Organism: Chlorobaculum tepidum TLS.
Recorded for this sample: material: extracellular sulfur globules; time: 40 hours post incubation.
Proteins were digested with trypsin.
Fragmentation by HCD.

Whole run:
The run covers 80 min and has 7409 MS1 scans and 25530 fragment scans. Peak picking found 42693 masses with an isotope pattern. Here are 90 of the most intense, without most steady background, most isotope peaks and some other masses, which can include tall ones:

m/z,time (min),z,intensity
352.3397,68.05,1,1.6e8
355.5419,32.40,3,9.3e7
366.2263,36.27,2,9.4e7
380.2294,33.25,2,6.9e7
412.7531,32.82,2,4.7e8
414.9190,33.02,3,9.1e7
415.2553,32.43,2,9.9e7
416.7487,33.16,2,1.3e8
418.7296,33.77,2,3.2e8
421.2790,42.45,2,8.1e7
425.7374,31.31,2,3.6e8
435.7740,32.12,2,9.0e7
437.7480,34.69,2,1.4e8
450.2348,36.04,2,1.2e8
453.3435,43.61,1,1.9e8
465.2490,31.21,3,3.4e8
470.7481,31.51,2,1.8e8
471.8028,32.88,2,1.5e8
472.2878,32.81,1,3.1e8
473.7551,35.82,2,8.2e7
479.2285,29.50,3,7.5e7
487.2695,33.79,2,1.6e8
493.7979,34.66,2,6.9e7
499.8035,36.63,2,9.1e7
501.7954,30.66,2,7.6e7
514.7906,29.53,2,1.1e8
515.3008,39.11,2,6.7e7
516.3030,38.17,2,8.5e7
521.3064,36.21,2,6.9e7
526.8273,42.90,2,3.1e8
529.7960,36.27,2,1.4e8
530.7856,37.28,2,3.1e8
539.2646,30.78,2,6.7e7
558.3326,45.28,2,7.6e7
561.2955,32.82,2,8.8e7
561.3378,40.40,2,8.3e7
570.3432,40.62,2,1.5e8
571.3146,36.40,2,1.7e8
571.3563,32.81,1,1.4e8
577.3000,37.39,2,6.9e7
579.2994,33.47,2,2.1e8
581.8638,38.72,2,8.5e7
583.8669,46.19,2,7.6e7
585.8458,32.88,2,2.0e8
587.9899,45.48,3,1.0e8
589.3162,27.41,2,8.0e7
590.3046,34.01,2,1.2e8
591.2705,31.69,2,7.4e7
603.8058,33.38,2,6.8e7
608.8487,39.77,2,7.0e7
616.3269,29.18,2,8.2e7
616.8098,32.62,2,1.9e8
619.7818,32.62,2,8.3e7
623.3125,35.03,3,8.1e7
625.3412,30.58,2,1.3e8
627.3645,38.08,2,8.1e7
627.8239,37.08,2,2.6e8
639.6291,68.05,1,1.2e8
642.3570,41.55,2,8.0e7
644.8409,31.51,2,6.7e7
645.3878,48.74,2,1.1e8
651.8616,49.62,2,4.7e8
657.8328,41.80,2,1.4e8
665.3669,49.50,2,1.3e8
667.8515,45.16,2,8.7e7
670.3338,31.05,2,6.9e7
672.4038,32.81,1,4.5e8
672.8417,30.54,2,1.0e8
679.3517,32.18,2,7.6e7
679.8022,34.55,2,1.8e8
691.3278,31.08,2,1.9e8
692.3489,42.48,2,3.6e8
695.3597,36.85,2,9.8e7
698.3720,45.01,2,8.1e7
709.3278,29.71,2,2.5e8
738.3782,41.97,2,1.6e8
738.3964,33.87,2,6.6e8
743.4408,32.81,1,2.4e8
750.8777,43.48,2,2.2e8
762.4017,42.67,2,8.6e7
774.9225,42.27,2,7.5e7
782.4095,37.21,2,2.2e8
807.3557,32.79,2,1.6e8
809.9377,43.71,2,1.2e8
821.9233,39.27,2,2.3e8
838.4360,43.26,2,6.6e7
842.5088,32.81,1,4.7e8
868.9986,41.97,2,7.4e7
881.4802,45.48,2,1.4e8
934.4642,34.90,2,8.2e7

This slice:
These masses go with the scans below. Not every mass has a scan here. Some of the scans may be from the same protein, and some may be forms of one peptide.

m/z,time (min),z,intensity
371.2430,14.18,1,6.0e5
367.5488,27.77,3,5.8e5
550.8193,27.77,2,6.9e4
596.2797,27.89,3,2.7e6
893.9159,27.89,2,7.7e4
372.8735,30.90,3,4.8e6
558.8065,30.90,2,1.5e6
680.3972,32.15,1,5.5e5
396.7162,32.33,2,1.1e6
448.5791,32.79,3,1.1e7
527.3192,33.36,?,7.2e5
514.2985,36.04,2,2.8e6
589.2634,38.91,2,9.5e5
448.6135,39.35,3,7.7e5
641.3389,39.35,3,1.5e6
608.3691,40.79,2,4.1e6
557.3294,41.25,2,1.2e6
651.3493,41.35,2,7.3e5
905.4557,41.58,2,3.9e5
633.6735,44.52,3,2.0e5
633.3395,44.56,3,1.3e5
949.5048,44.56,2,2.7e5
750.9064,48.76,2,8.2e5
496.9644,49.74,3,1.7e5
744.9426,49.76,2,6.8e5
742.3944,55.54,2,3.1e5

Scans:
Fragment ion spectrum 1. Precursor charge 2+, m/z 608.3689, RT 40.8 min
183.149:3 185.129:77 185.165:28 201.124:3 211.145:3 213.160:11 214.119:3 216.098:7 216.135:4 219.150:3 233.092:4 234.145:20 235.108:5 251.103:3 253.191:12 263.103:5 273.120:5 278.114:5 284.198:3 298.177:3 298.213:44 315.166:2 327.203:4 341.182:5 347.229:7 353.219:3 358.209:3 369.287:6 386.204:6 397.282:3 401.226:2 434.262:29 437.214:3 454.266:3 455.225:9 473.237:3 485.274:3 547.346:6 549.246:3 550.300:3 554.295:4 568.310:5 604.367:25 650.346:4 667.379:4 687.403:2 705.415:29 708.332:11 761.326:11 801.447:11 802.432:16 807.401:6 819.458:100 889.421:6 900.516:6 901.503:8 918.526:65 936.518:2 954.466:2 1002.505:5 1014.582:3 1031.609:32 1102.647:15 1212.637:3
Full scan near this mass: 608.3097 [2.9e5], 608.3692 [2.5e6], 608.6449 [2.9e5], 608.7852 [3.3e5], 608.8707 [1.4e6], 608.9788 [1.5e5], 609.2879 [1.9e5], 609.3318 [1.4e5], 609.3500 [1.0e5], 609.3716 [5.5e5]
Interpreted peaks: y2 +SK 234.145 | y3 +I 347.229 | y4 +S 434.262 | y5 +I 547.346 | y6 +G 604.367 | y7 +T 705.415 | y8 +N 819.458 | y9 +V 918.526 | y10 +L 1031.609 | y11 +A 1102.647 | b2 +LA 185.129 | b3 +L 298.213 | b4 +V 397.282 | y2-18 216.135 | y7-18 687.403 | y8-18 801.447 | y8-17 802.432 | y8-18(2+) 401.226 | y9-18 900.516 | y9-17 901.503 | y10-17 1014.582 | a4 369.287 | LV-28 internal 185.165 | IS internal 201.124 | LV internal 213.160 | VN internal 214.119 | NT internal 216.098 | NTG internal 273.120 | ALV internal 284.198 | VNT internal 315.166 | LVN internal 327.203 | NTGI internal 386.204
Interpretation: LALVNTGISISK
Confidence: secure
Source protein: Uncharacterized protein (CT0984, Q8KDR1)

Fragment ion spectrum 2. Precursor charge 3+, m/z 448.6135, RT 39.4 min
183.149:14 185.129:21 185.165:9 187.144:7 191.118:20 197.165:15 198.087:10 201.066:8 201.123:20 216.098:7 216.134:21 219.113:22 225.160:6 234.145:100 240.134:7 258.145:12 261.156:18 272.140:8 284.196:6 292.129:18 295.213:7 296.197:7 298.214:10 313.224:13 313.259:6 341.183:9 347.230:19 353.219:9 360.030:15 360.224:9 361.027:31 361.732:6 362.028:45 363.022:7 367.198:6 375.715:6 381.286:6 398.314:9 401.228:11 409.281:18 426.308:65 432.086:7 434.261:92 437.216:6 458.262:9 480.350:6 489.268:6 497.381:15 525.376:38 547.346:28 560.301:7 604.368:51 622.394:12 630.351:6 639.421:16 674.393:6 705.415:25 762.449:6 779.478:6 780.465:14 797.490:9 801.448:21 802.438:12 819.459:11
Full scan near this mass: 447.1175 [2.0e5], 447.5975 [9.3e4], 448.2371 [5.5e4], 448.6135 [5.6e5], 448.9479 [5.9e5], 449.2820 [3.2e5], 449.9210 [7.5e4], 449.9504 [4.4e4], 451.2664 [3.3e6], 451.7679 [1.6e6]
Against scan 1, this peptide measures about 128.10 Da heavier. Recurring here: that scan's y2, y3, y4, y5, y6, y7 and y8. Moved by the same mass: scan 1's b2 to 313.224 (b3 here), b3 to 426.308 (b4 here), b4 to 525.376 (b5 here).
Interpreted peaks: y2 +SK 234.145 | y3 +I 347.230 | y4 +S 434.261 | y5 +I 547.346 | y6 +G 604.368 | y7 +T 705.415 | y8 +N 819.459 | b3 +KLA 313.224 | b4 +L 426.308 | b5 +V 525.376 | b6 +N 639.421 | b8 +TG 797.490 | y2-18 216.134 | y8-18 801.448 | y8-17 802.438 | y8-18(2+) 401.228 | b2-17 225.160 | b3-18 295.213 | b3-17 296.197 | b4-17 409.281 | b6-17 622.394 | b7-18(2+) 361.732 | b8-18 779.478 | b8-17 780.465 | a4 398.314 | a5 497.381 | LA internal 185.129 | NT-18 internal 198.087 | IS internal 201.123 | NT internal 216.098 | GIS-18 internal 240.134 | GIS internal 258.145 | ALV internal 284.196 | LAL internal 298.214
Interpretation: KLALVNTGISISK
Confidence: secure
Source protein: Uncharacterized protein (CT0984, Q8KDR1)

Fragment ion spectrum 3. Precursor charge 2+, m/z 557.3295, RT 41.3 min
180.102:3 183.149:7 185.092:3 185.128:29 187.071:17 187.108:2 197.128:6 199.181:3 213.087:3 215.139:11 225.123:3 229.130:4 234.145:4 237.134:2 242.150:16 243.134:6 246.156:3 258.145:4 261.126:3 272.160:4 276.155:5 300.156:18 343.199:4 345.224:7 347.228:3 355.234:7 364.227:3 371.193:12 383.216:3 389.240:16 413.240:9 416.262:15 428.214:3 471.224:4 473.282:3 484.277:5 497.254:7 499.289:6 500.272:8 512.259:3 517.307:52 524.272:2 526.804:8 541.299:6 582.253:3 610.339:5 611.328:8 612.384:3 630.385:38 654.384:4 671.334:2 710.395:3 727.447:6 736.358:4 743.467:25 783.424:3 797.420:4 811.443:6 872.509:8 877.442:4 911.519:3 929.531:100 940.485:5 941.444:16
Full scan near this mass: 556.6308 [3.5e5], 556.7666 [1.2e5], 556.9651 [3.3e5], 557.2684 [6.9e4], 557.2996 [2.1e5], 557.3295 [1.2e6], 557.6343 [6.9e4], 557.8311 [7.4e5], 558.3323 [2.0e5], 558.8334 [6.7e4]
Interpreted peaks: y2 +EK 276.155 | y3 +L 389.240 | y5 +IQ 630.385 | y6 +I 743.467 | y7 +E 872.509 | y8 +G 929.531 | b2 +AL 185.128 | b3 +G 242.150 | b4 +E 371.193 | b5 +I 484.277 | y2-18 258.145 | y4-18 499.289 | y4-17 500.272 | y8-18 911.519 | a4 343.199 | GE internal 187.071 | EI-28 internal 215.139 | EI-18 internal 225.123 | EI internal 243.134 | LGE internal 300.156 | IIQ internal 355.234 | LGEI internal 413.240
Interpretation: ALGEIIQLEK
Confidence: secure
Source protein: Type I restriction system specificity protein (hsdS-2, Q8KBA9)
Probable co-eluting peptide: LM[Oxidation]VHISEDPLTAVAR, charge 3, m/z 556.63; its peaks: y2 246.156 | b2 261.126 | y3 345.224 | y4 416.262 | b4 497.254 | y5 517.307 | b5 610.339 | y7 727.447 | b8 941.444

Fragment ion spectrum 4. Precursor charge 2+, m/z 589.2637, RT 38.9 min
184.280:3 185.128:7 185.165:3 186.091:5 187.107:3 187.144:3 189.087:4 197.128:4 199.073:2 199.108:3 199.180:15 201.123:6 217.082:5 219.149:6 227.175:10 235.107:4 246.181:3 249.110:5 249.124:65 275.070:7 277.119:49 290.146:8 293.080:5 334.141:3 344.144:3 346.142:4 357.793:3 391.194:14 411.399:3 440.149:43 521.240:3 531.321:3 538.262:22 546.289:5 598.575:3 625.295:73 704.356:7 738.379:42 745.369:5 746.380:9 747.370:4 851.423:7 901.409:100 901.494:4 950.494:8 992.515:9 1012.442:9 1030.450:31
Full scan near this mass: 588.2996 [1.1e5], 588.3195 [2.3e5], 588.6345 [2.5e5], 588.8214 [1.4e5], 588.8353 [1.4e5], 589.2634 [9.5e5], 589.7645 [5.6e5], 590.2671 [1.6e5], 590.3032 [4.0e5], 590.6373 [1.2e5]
Interpreted peaks: y2 +DR 290.146 | y3 +T 391.194 | y4 +F 538.262 | y5 +S 625.295 | y6 +L 738.379 | y7 +M[Dioxidation] 901.409 | y8 +E 1030.450 | b2 +FE 277.119 | b3 +M[Dioxidation] 440.149 | y4-17 521.240 | y8-18 1012.442 | a2 249.124 | TD-28 internal 189.087 | TD-18 internal 199.073 | LS internal 201.123 | TD internal 217.082 | SF internal 235.107 | EM[Dioxidation]-18 internal 275.070 | EM[Dioxidation] internal 293.080
Interpretation: FEM[Dioxidation]LSFTDR
Confidence: probable
Source protein: Uncharacterized protein (CT0347, Q8KFH9)

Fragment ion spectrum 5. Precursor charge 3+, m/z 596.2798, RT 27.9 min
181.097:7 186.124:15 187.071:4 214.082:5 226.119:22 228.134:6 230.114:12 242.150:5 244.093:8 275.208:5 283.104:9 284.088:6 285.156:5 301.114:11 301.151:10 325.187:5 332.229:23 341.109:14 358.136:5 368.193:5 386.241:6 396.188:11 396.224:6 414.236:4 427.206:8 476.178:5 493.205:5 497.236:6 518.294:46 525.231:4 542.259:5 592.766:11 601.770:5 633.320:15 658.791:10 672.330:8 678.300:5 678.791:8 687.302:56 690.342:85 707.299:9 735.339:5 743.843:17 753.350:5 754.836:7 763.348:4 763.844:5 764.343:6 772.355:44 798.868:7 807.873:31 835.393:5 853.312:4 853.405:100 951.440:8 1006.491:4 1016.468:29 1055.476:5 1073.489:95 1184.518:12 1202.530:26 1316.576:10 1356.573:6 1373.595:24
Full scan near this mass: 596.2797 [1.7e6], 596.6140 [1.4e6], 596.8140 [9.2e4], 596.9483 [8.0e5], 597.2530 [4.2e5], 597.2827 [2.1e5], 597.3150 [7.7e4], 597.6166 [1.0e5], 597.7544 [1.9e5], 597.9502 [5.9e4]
Interpreted peaks: y2 +KK 275.208 | y3 +G 332.229 | y5 +GE 518.294 | y6 +D 633.320 | y7 +G 690.342 | y8 +Y 853.405 | y8(2+) 427.206 | y9 +Y 1016.468 | y10 +G 1073.489 | y11 +E 1202.530 | y11(2+) 601.770 | y12 +N 1316.576 | y12(2+) 658.791 | y13 +G 1373.595 | y13(2+) 687.302 | y14(2+) +L 743.843 | y15(2+) +G 772.355 | y16(2+) +A 807.873 | b4 301.151 | b5 +L 414.236 | y7-18 672.330 | y8-18 835.393 | y10-18 1055.476 | y11-18 1184.518 | y11-18(2+) 592.766 | y13-17 1356.573 | y13-18(2+) 678.300 | y13-17(2+) 678.791 | y15-18(2+) 763.348 | y15-17(2+) 763.844 | y16-18(2+) 798.868 | b3-18 226.119 | b5-18 396.224 | b9-18 753.350 | a5 386.241 | GK internal 186.124 | EG internal 187.071 | GLG internal 228.134 | TAG internal 230.114 | AGL internal 242.150 | NE internal 244.093 | GNE-18 internal 283.104 | LGN internal 285.156 | GNE internal 301.114 | GNEG internal 358.136 | y15-17(2+) 13C 764.343
Interpretation: ATAGLGNEGYYGDGEGKK
Confidence: secure
Source protein: Uncharacterized protein (CT0984, Q8KDR1)

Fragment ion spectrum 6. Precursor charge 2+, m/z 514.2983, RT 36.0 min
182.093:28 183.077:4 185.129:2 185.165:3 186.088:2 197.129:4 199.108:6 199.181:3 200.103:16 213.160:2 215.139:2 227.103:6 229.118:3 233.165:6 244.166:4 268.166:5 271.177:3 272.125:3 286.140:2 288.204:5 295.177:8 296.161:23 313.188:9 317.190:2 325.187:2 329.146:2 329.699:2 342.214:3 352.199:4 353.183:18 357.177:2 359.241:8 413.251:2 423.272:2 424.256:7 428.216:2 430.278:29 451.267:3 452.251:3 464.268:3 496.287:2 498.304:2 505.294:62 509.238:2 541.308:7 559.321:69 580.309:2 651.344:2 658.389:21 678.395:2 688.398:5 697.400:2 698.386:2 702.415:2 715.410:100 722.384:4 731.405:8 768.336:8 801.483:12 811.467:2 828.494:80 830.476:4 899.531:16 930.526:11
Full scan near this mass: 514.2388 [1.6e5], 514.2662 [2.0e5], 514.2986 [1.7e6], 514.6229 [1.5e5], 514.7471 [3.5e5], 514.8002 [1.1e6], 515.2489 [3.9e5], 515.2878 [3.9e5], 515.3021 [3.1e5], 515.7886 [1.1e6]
Interpreted peaks: y2 +LR 288.204 | y3 +A 359.241 | y4 +A 430.278 | y5 +E 559.321 | y6 +V 658.389 | y6(2+) 329.699 | y7 +G 715.410 | y8 +L 828.494 | y9 +A 899.531 | b2 +QA 200.103 | b3 +L 313.188 | y2-17 271.177 | y3-17 342.214 | y4-17 413.251 | y5-18 541.308 | y7-18 697.400 | y7-17 698.386 | y8-17 811.467 | b2-18 182.093 | b2-17 183.077 | b3-18 295.177 | b3-17 296.161 | b4-18 352.199 | b4-17 353.183 | b5-18 451.267 | b5-17 452.251 | b6-18 580.309 | b7-18 651.344 | b8-18 722.384 | prec-18(2+) 505.294 | AL internal 185.129 | VE internal 229.118 | EAA internal 272.125 | GVE internal 286.140 | GVEA internal 357.177
Interpretation: QALGVEAALR
Confidence: secure
Source protein: coproporphyrin ferrochelatase (CT0763, Q8KEC6)

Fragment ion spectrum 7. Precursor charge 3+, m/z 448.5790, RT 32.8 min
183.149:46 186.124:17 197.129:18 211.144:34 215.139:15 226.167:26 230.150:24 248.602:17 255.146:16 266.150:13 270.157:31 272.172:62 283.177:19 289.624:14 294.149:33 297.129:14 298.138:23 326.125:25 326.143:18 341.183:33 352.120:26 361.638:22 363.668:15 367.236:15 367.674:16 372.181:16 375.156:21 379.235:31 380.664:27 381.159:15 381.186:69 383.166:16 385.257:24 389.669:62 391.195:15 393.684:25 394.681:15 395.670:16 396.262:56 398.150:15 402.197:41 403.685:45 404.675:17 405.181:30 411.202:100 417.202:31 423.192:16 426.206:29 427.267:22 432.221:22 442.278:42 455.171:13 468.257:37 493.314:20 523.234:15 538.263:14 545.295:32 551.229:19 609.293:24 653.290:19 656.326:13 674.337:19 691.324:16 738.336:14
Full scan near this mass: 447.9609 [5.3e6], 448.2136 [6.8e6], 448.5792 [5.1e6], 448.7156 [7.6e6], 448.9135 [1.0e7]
Interpreted peaks: y2 +M[Oxidation]K 294.149 | y3 +E 423.192 | y5 +SV 609.293 | y6 +E 738.336 | b2 +GK 186.124 | b3 +P 283.177 | b4 +L 396.262 | b5 +P 493.314 | y2-64 230.150 | y3-18 405.181 | y5-64 545.295 | y6-64 674.337 | b3-17 266.150 | b4-17 379.235
Interpretation: GKPLPLESVEM[Oxidation]K
Confidence: secure
Source protein: C-type cytochrome, putative (CT0188, Q8KFY2)

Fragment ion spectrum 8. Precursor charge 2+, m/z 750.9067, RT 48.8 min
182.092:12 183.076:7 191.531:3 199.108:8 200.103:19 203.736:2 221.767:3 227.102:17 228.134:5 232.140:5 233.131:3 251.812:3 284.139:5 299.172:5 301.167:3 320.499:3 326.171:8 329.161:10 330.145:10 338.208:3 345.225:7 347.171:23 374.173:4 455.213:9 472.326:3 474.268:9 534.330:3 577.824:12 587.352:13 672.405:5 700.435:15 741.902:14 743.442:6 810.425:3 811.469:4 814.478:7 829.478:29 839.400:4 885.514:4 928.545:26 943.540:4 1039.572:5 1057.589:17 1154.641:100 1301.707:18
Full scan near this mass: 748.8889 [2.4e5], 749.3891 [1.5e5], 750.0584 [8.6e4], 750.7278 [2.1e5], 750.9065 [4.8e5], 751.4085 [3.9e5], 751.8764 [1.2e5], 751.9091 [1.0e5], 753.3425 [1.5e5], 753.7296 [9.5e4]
Interpreted peaks: y2 +GR 232.140 | y3 +L 345.225 | y4 +E 474.268 | y5 +L 587.352 | y6 +I 700.435 | y7 +E 829.478 | y8 +V 928.545 | y9 +E 1057.589 | y10 +P 1154.641 | y10(2+) 577.824 | y11 +F 1301.707 | b2 +QA 200.103 | b3 +F 347.171 | y7-18 811.469 | y9-18 1039.572 | b2-18 182.092 | b2-17 183.076 | b3-18 329.161 | b3-17 330.145 | prec-18(2+) 741.902 | PE-28 internal 199.108 | PE internal 227.102 | PEV internal 326.171 | FPE internal 374.173 | PEVE internal 455.213
Interpretation: QAFPEVEILELGR
Confidence: secure
Source protein: Glycosyl transferase (CT2209, Q8KAF3)

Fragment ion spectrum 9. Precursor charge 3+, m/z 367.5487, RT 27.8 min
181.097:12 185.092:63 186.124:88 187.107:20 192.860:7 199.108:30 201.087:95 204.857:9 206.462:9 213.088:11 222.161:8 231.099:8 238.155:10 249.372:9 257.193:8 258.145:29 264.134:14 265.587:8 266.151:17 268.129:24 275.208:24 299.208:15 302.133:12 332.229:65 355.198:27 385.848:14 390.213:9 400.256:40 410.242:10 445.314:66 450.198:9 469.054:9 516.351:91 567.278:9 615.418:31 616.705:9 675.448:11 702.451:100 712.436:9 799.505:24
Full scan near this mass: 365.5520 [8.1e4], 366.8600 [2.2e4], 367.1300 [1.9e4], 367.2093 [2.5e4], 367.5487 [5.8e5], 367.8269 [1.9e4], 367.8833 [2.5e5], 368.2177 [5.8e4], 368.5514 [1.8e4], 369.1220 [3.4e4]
Interpreted peaks: y2 +KK 275.208 | y3 +G 332.229 | y4 +L 445.314 | y5 +A 516.351 | y6 +V 615.418 | y7 +S 702.451 | y8 +P 799.505 | y8(2+) 400.256 | b2 +AE 201.087 | b3 +T 302.133 | b6-18 567.278 | TP-18 internal 181.097 | PS internal 185.092 | GK internal 186.124 | SV internal 187.107 | TP internal 199.108 | ET-18 internal 213.088 | ET internal 231.099 | SVA internal 258.145 | LGK internal 299.208 | PSVA internal 355.198
Interpretation: AETPSVALGKK
Confidence: secure
Source protein: C-type cytochrome, putative (CT0188, Q8KFY2)

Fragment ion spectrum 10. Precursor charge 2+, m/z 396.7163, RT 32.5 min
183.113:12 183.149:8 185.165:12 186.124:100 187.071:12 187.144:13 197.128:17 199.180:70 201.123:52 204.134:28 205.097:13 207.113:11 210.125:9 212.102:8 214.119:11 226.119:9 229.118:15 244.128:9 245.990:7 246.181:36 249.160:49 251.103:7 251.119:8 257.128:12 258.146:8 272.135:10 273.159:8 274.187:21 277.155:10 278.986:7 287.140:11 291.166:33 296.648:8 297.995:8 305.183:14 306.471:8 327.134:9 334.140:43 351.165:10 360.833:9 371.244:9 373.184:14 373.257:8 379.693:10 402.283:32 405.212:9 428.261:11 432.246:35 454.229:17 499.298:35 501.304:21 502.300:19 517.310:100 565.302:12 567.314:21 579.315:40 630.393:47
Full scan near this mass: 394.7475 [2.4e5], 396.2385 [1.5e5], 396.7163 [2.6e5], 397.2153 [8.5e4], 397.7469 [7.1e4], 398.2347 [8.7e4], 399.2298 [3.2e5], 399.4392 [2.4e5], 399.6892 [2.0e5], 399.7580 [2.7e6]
Interpreted peaks: no ion series assigned
Interpretation: not identified

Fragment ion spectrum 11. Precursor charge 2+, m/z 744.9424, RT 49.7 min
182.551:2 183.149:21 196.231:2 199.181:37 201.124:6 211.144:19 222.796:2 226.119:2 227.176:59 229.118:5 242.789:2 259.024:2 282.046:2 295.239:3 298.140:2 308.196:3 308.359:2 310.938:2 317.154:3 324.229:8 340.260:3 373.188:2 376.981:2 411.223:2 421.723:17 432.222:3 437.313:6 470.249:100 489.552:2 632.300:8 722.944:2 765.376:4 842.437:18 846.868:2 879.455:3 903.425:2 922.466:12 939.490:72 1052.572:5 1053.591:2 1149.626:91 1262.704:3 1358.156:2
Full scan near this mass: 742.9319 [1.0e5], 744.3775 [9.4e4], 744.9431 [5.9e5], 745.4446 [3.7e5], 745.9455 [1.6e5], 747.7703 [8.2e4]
Interpreted peaks: y3 +QER 432.222 | y5 +AE 632.300 | y7 +PL 842.437 | y7(2+) 421.723 | y8 +P 939.490 | y8(2+) 470.249 | y9 +I 1052.572 | y10 +P 1149.626 | y11 +I 1262.704 | b2 +IL 227.176 | b3 +I 340.260 | b4 +P 437.313 | y8-17 922.466 | a2 199.181 | IP-28 internal 183.149 | IP internal 211.144 | PIP internal 308.196 | LIP internal 324.229 | PLAE internal 411.223
Interpretation: ILIPIPPLAEQER
Confidence: secure
Source protein: Type I restriction system specificity protein (hsdS-2, Q8KBA9)

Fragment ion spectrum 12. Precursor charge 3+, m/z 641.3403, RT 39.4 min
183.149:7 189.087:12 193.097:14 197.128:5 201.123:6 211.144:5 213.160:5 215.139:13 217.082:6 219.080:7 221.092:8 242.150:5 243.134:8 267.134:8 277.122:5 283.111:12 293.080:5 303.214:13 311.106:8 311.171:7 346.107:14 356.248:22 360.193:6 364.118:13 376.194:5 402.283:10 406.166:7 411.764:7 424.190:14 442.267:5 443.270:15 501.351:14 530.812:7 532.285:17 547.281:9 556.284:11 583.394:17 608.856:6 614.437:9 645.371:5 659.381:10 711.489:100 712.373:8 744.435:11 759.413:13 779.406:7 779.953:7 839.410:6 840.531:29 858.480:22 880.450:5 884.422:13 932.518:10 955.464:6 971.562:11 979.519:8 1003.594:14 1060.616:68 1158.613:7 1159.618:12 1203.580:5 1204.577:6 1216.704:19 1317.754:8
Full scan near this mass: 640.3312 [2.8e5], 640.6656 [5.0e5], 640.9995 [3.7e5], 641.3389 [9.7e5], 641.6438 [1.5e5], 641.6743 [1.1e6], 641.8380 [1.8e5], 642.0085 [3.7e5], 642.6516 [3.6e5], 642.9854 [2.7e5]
Interpreted peaks: y2 +RK 303.214 | y3 +V 402.283 | y4 +V 501.351 | y5 +L 614.437 | y6 +P 711.489 | y6(2+) 356.248 | y7 +E 840.531 | y8 +Y 1003.594 | y9 +G 1060.616 | y9(2+) 530.812 | y11 +GV 1216.704 | y11(2+) 608.856 | y12 +T 1317.754 | y12(2+) 659.381 | y14(2+) +GL 744.435 | y15(2+) +A 779.953 | b2 +DT 217.082 | b3 +M[Oxidation] 364.118 | y7-18(2+) 411.764 | b3-18 346.107 | a2 189.087 | PL-28 internal 183.149 | GY-28 internal 193.097 | LT-18 internal 197.128 | PL internal 211.144 | LV internal 213.160 | LT internal 215.139 | M[Oxidation]A internal 219.080 | GY internal 221.092 | AGL internal 242.150
Interpretation: DTM[Oxidation]AGLTGVGYEPLVVRK
Confidence: secure
Source protein: Uncharacterized protein (CT0347, Q8KFH9)
Probable co-eluting peptide: M[Oxidation]YLVNLGVSGGR, charge 2, m/z 641.33; its peaks: b2 311.106 | y4 376.194 | b3 424.190 | y6 532.285 | y7 645.371 | y8 759.413 | y9 858.480 | y10 971.562

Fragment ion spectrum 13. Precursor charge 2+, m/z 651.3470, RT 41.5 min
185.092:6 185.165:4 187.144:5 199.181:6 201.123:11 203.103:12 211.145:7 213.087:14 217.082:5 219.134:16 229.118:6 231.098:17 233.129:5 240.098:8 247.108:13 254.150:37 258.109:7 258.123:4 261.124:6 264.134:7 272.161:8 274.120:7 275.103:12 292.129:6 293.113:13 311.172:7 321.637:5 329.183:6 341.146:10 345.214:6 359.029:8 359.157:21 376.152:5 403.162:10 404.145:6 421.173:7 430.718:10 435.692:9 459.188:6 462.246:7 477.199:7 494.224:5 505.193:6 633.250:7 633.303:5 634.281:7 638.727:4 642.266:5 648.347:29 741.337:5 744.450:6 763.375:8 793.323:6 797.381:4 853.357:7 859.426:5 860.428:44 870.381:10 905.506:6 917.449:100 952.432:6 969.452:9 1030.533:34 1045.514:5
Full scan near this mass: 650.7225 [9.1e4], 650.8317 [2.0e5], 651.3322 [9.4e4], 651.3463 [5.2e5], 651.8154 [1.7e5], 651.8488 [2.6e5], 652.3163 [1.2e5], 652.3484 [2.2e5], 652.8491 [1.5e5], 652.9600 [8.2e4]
Interpreted peaks: y3 +TWR 462.246 | y5 +SV 648.347 | y6 +D 763.375 | y7 +P 860.428 | y7(2+) 430.718 | y8 +G 917.449 | y9 +L 1030.533 | b3 +GTI 272.161 | b3-18 254.150
Interpretation: GTILGPDSVTWR
Confidence: secure
Source protein: NADH dehydrogenase I, subunit 4 (ndhD, Q8KEB4)
Probable co-eluting peptide: QHM[Oxidation]TQVEVLSL, charge 2, m/z 650.83; its peaks: y2 219.134 | b5 642.266 | b6 741.337 | b7 870.381 | b8 969.452

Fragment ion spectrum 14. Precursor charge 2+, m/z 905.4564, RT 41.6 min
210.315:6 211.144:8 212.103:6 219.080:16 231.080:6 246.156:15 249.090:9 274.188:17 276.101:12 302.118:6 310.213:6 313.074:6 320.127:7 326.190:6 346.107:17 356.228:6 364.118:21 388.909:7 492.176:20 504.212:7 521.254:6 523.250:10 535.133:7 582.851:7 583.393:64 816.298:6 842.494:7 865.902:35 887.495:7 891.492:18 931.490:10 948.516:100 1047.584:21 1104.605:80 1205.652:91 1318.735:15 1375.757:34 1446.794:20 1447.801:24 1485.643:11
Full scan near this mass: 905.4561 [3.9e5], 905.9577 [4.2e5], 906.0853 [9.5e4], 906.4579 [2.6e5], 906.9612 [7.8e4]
Interpreted peaks: no ion series assigned
Interpretation: no confident match

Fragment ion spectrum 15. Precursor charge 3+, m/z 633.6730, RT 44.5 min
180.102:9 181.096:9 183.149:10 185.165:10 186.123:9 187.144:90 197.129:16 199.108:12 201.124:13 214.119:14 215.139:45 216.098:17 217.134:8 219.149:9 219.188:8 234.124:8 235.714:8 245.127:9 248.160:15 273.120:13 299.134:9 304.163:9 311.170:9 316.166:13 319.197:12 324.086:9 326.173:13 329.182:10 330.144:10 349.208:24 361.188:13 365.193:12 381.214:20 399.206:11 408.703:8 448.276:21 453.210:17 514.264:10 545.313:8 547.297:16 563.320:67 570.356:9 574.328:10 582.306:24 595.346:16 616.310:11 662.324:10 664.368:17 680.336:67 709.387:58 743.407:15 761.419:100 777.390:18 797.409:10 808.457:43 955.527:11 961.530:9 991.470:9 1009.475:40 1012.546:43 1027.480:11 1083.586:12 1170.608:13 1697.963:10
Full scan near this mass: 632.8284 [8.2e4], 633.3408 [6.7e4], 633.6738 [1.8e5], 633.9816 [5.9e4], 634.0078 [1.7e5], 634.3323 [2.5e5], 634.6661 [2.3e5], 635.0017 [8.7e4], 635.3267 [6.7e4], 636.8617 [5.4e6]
Interpreted peaks: y2 +TK 248.160 | y3 +T 349.208 | y4 +V 448.276 | y5 +F 595.346 | y6 +N 709.387 | y7 +V 808.457 | y8 +F 955.527 | y9 +G 1012.546 | y10 +A 1083.586 | y11 +S 1170.608 | b2 +TI 215.139 | y16-17(2+) 777.390 | b2-18 197.129 | b9-18 797.409 | a2 187.144 | GAS internal 216.098 | SQG internal 273.120 | GFV internal 304.163 | ISQ-18 internal 311.170 | ISQ internal 329.182 | FVN internal 361.188
Interpretation: TIISQGGASAGFVNFVTTK at M+1
Confidence: secure
Source protein: Type I restriction system specificity protein (hsdS-2, Q8KBA9)

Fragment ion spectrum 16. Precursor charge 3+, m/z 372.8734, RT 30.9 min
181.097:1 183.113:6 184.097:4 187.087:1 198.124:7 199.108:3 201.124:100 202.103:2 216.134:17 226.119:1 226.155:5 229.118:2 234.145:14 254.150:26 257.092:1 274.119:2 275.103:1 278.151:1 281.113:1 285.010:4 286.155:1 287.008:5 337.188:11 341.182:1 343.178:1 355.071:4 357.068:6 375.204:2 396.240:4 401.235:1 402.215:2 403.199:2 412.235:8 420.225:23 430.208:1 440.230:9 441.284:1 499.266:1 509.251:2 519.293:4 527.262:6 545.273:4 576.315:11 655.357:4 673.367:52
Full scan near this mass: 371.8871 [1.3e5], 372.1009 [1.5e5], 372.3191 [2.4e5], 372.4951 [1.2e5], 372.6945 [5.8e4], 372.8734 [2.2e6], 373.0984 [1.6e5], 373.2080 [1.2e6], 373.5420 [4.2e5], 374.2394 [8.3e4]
Interpreted peaks: y2 +SK 234.145 | y3 +W 420.225 | y4 +V 519.293 | y5 +G 576.315 | y6 +P 673.367 | y6(2+) 337.188 | y7(2+) +K 401.235 | b2 +DI 229.118 | y2-18 216.134 | y3-18 402.215 | y3-17 403.199 | y3-17(2+) 202.103 | y6-18 655.357 | a2 201.124 | KP internal 226.155 | PGV internal 254.150 | WS internal 274.119 | VW internal 286.155 | GVW internal 343.178 | GVWS internal 430.208 | PGVW internal 440.230 | PGVWS internal 527.262
Interpretation: DISKPGVWSK
Confidence: secure
Source protein: Uncharacterized protein (CT0347, Q8KFH9)

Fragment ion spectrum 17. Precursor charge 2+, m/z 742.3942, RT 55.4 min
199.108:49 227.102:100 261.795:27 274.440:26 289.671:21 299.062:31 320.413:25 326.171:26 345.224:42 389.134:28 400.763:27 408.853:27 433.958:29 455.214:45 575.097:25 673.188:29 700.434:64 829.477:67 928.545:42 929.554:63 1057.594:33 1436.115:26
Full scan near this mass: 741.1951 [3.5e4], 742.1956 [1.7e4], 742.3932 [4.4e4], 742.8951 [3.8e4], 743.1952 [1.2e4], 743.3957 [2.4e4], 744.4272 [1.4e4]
Compared with scan 8, the neutral mass is about 17.03 Da lighter. Shared peaks include scan 8's y3, y6, y7, y8 and y9.
Interpreted peaks: y3 +LGR 345.224 | y6 +ILE 700.434 | y7 +E 829.477 | y8 +V 928.545 | y9 +E 1057.594 | PEV internal 326.171 | PEVE internal 455.214
Interpretation: [Gln->pyro-Glu]-QAFPEVEILELGR
Confidence: probable
Source protein: Glycosyl transferase (CT2209, Q8KAF3)

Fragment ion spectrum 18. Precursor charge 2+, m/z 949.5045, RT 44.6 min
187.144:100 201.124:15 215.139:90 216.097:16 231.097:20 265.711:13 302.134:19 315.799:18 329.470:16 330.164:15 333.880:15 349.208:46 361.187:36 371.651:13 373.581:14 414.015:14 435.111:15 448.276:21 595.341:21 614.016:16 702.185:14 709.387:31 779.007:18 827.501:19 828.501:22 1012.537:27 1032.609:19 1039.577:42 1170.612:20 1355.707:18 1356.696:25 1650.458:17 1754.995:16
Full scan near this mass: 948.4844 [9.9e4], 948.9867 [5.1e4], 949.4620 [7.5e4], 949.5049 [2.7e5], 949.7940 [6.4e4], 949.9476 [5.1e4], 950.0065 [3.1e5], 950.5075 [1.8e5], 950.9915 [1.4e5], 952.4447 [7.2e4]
Interpreted peaks: y3 +TTK 349.208 | y4 +V 448.276 | y5 +F 595.341 | y6 +N 709.387 | y9 +GFV 1012.537 | y11 +SA 1170.612 | b2 +TI 215.139 | a2 187.144 | IS internal 201.124 | SQ internal 216.097 | FVN internal 361.187
Interpretation: TIISQGGASAGFVNFVTTK
Confidence: probable
Source protein: Type I restriction system specificity protein (hsdS-2, Q8KBA9)

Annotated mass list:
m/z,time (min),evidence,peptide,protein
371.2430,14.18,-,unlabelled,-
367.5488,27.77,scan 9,AETPSVALGKK,"C-type cytochrome, putative (Q8KFY2)"
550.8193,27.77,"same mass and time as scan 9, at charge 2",AETPSVALGKK,"C-type cytochrome, putative (Q8KFY2)"
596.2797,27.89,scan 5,ATAGLGNEGYYGDGEGKK,Uncharacterized protein (Q8KDR1)
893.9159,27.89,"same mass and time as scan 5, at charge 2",ATAGLGNEGYYGDGEGKK,Uncharacterized protein (Q8KDR1)
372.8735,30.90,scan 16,DISKPGVWSK,Uncharacterized protein (Q8KFH9)
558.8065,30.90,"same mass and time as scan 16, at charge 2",DISKPGVWSK,Uncharacterized protein (Q8KFH9)
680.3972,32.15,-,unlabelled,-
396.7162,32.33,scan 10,unlabelled,-
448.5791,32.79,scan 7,GKPLPLESVEM[Oxidation]K,"C-type cytochrome, putative (Q8KFY2)"
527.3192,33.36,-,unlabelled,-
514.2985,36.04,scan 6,QALGVEAALR,coproporphyrin ferrochelatase (Q8KEC6)
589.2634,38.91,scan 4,FEM[Dioxidation]LSFTDR,Uncharacterized protein (Q8KFH9)
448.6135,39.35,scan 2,KLALVNTGISISK,Uncharacterized protein (Q8KDR1)
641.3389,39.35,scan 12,DTM[Oxidation]AGLTGVGYEPLVVRK,Uncharacterized protein (Q8KFH9)
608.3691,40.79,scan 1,LALVNTGISISK,Uncharacterized protein (Q8KDR1)
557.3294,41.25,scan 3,ALGEIIQLEK,hsdS-2
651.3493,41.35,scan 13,GTILGPDSVTWR,ndhD
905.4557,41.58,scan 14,unlabelled,-
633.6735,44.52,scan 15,TIISQGGASAGFVNFVTTK at M+1,hsdS-2
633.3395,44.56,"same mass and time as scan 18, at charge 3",TIISQGGASAGFVNFVTTK,hsdS-2
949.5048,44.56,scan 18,TIISQGGASAGFVNFVTTK,hsdS-2
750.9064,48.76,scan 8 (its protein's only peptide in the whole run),QAFPEVEILELGR,Glycosyl transferase (Q8KAF3) (rests on one peptide)
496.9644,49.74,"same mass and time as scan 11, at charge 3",ILIPIPPLAEQER,hsdS-2
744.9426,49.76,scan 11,ILIPIPPLAEQER,hsdS-2
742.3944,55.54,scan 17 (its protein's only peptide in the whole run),[Gln->pyro-Glu]-QAFPEVEILELGR,Glycosyl transferase (Q8KAF3) (rests on one peptide)

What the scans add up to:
- Scans 1, 2 and 5: 3 peptides of Uncharacterized protein (CT0984, Q8KDR1). These scans cover residues 177-206 of its 230 residues.
- Scans 3, 11, 15 and 18: 3 peptides of Type I restriction system specificity protein (hsdS-2, Q8KBA9). These scans cover residues 20-29, 67-85 and 392-404 of its 474 residues.
- Scans 4, 12 and 16: 3 peptides of Uncharacterized protein (CT0347, Q8KFH9). These scans cover residues 92-110 and 115-132 of its 181 residues.
- Scans 7 and 9: 2 peptides of C-type cytochrome, putative (CT0188, Q8KFY2). These scans cover residues 56-66 and 115-126 of its 142 residues.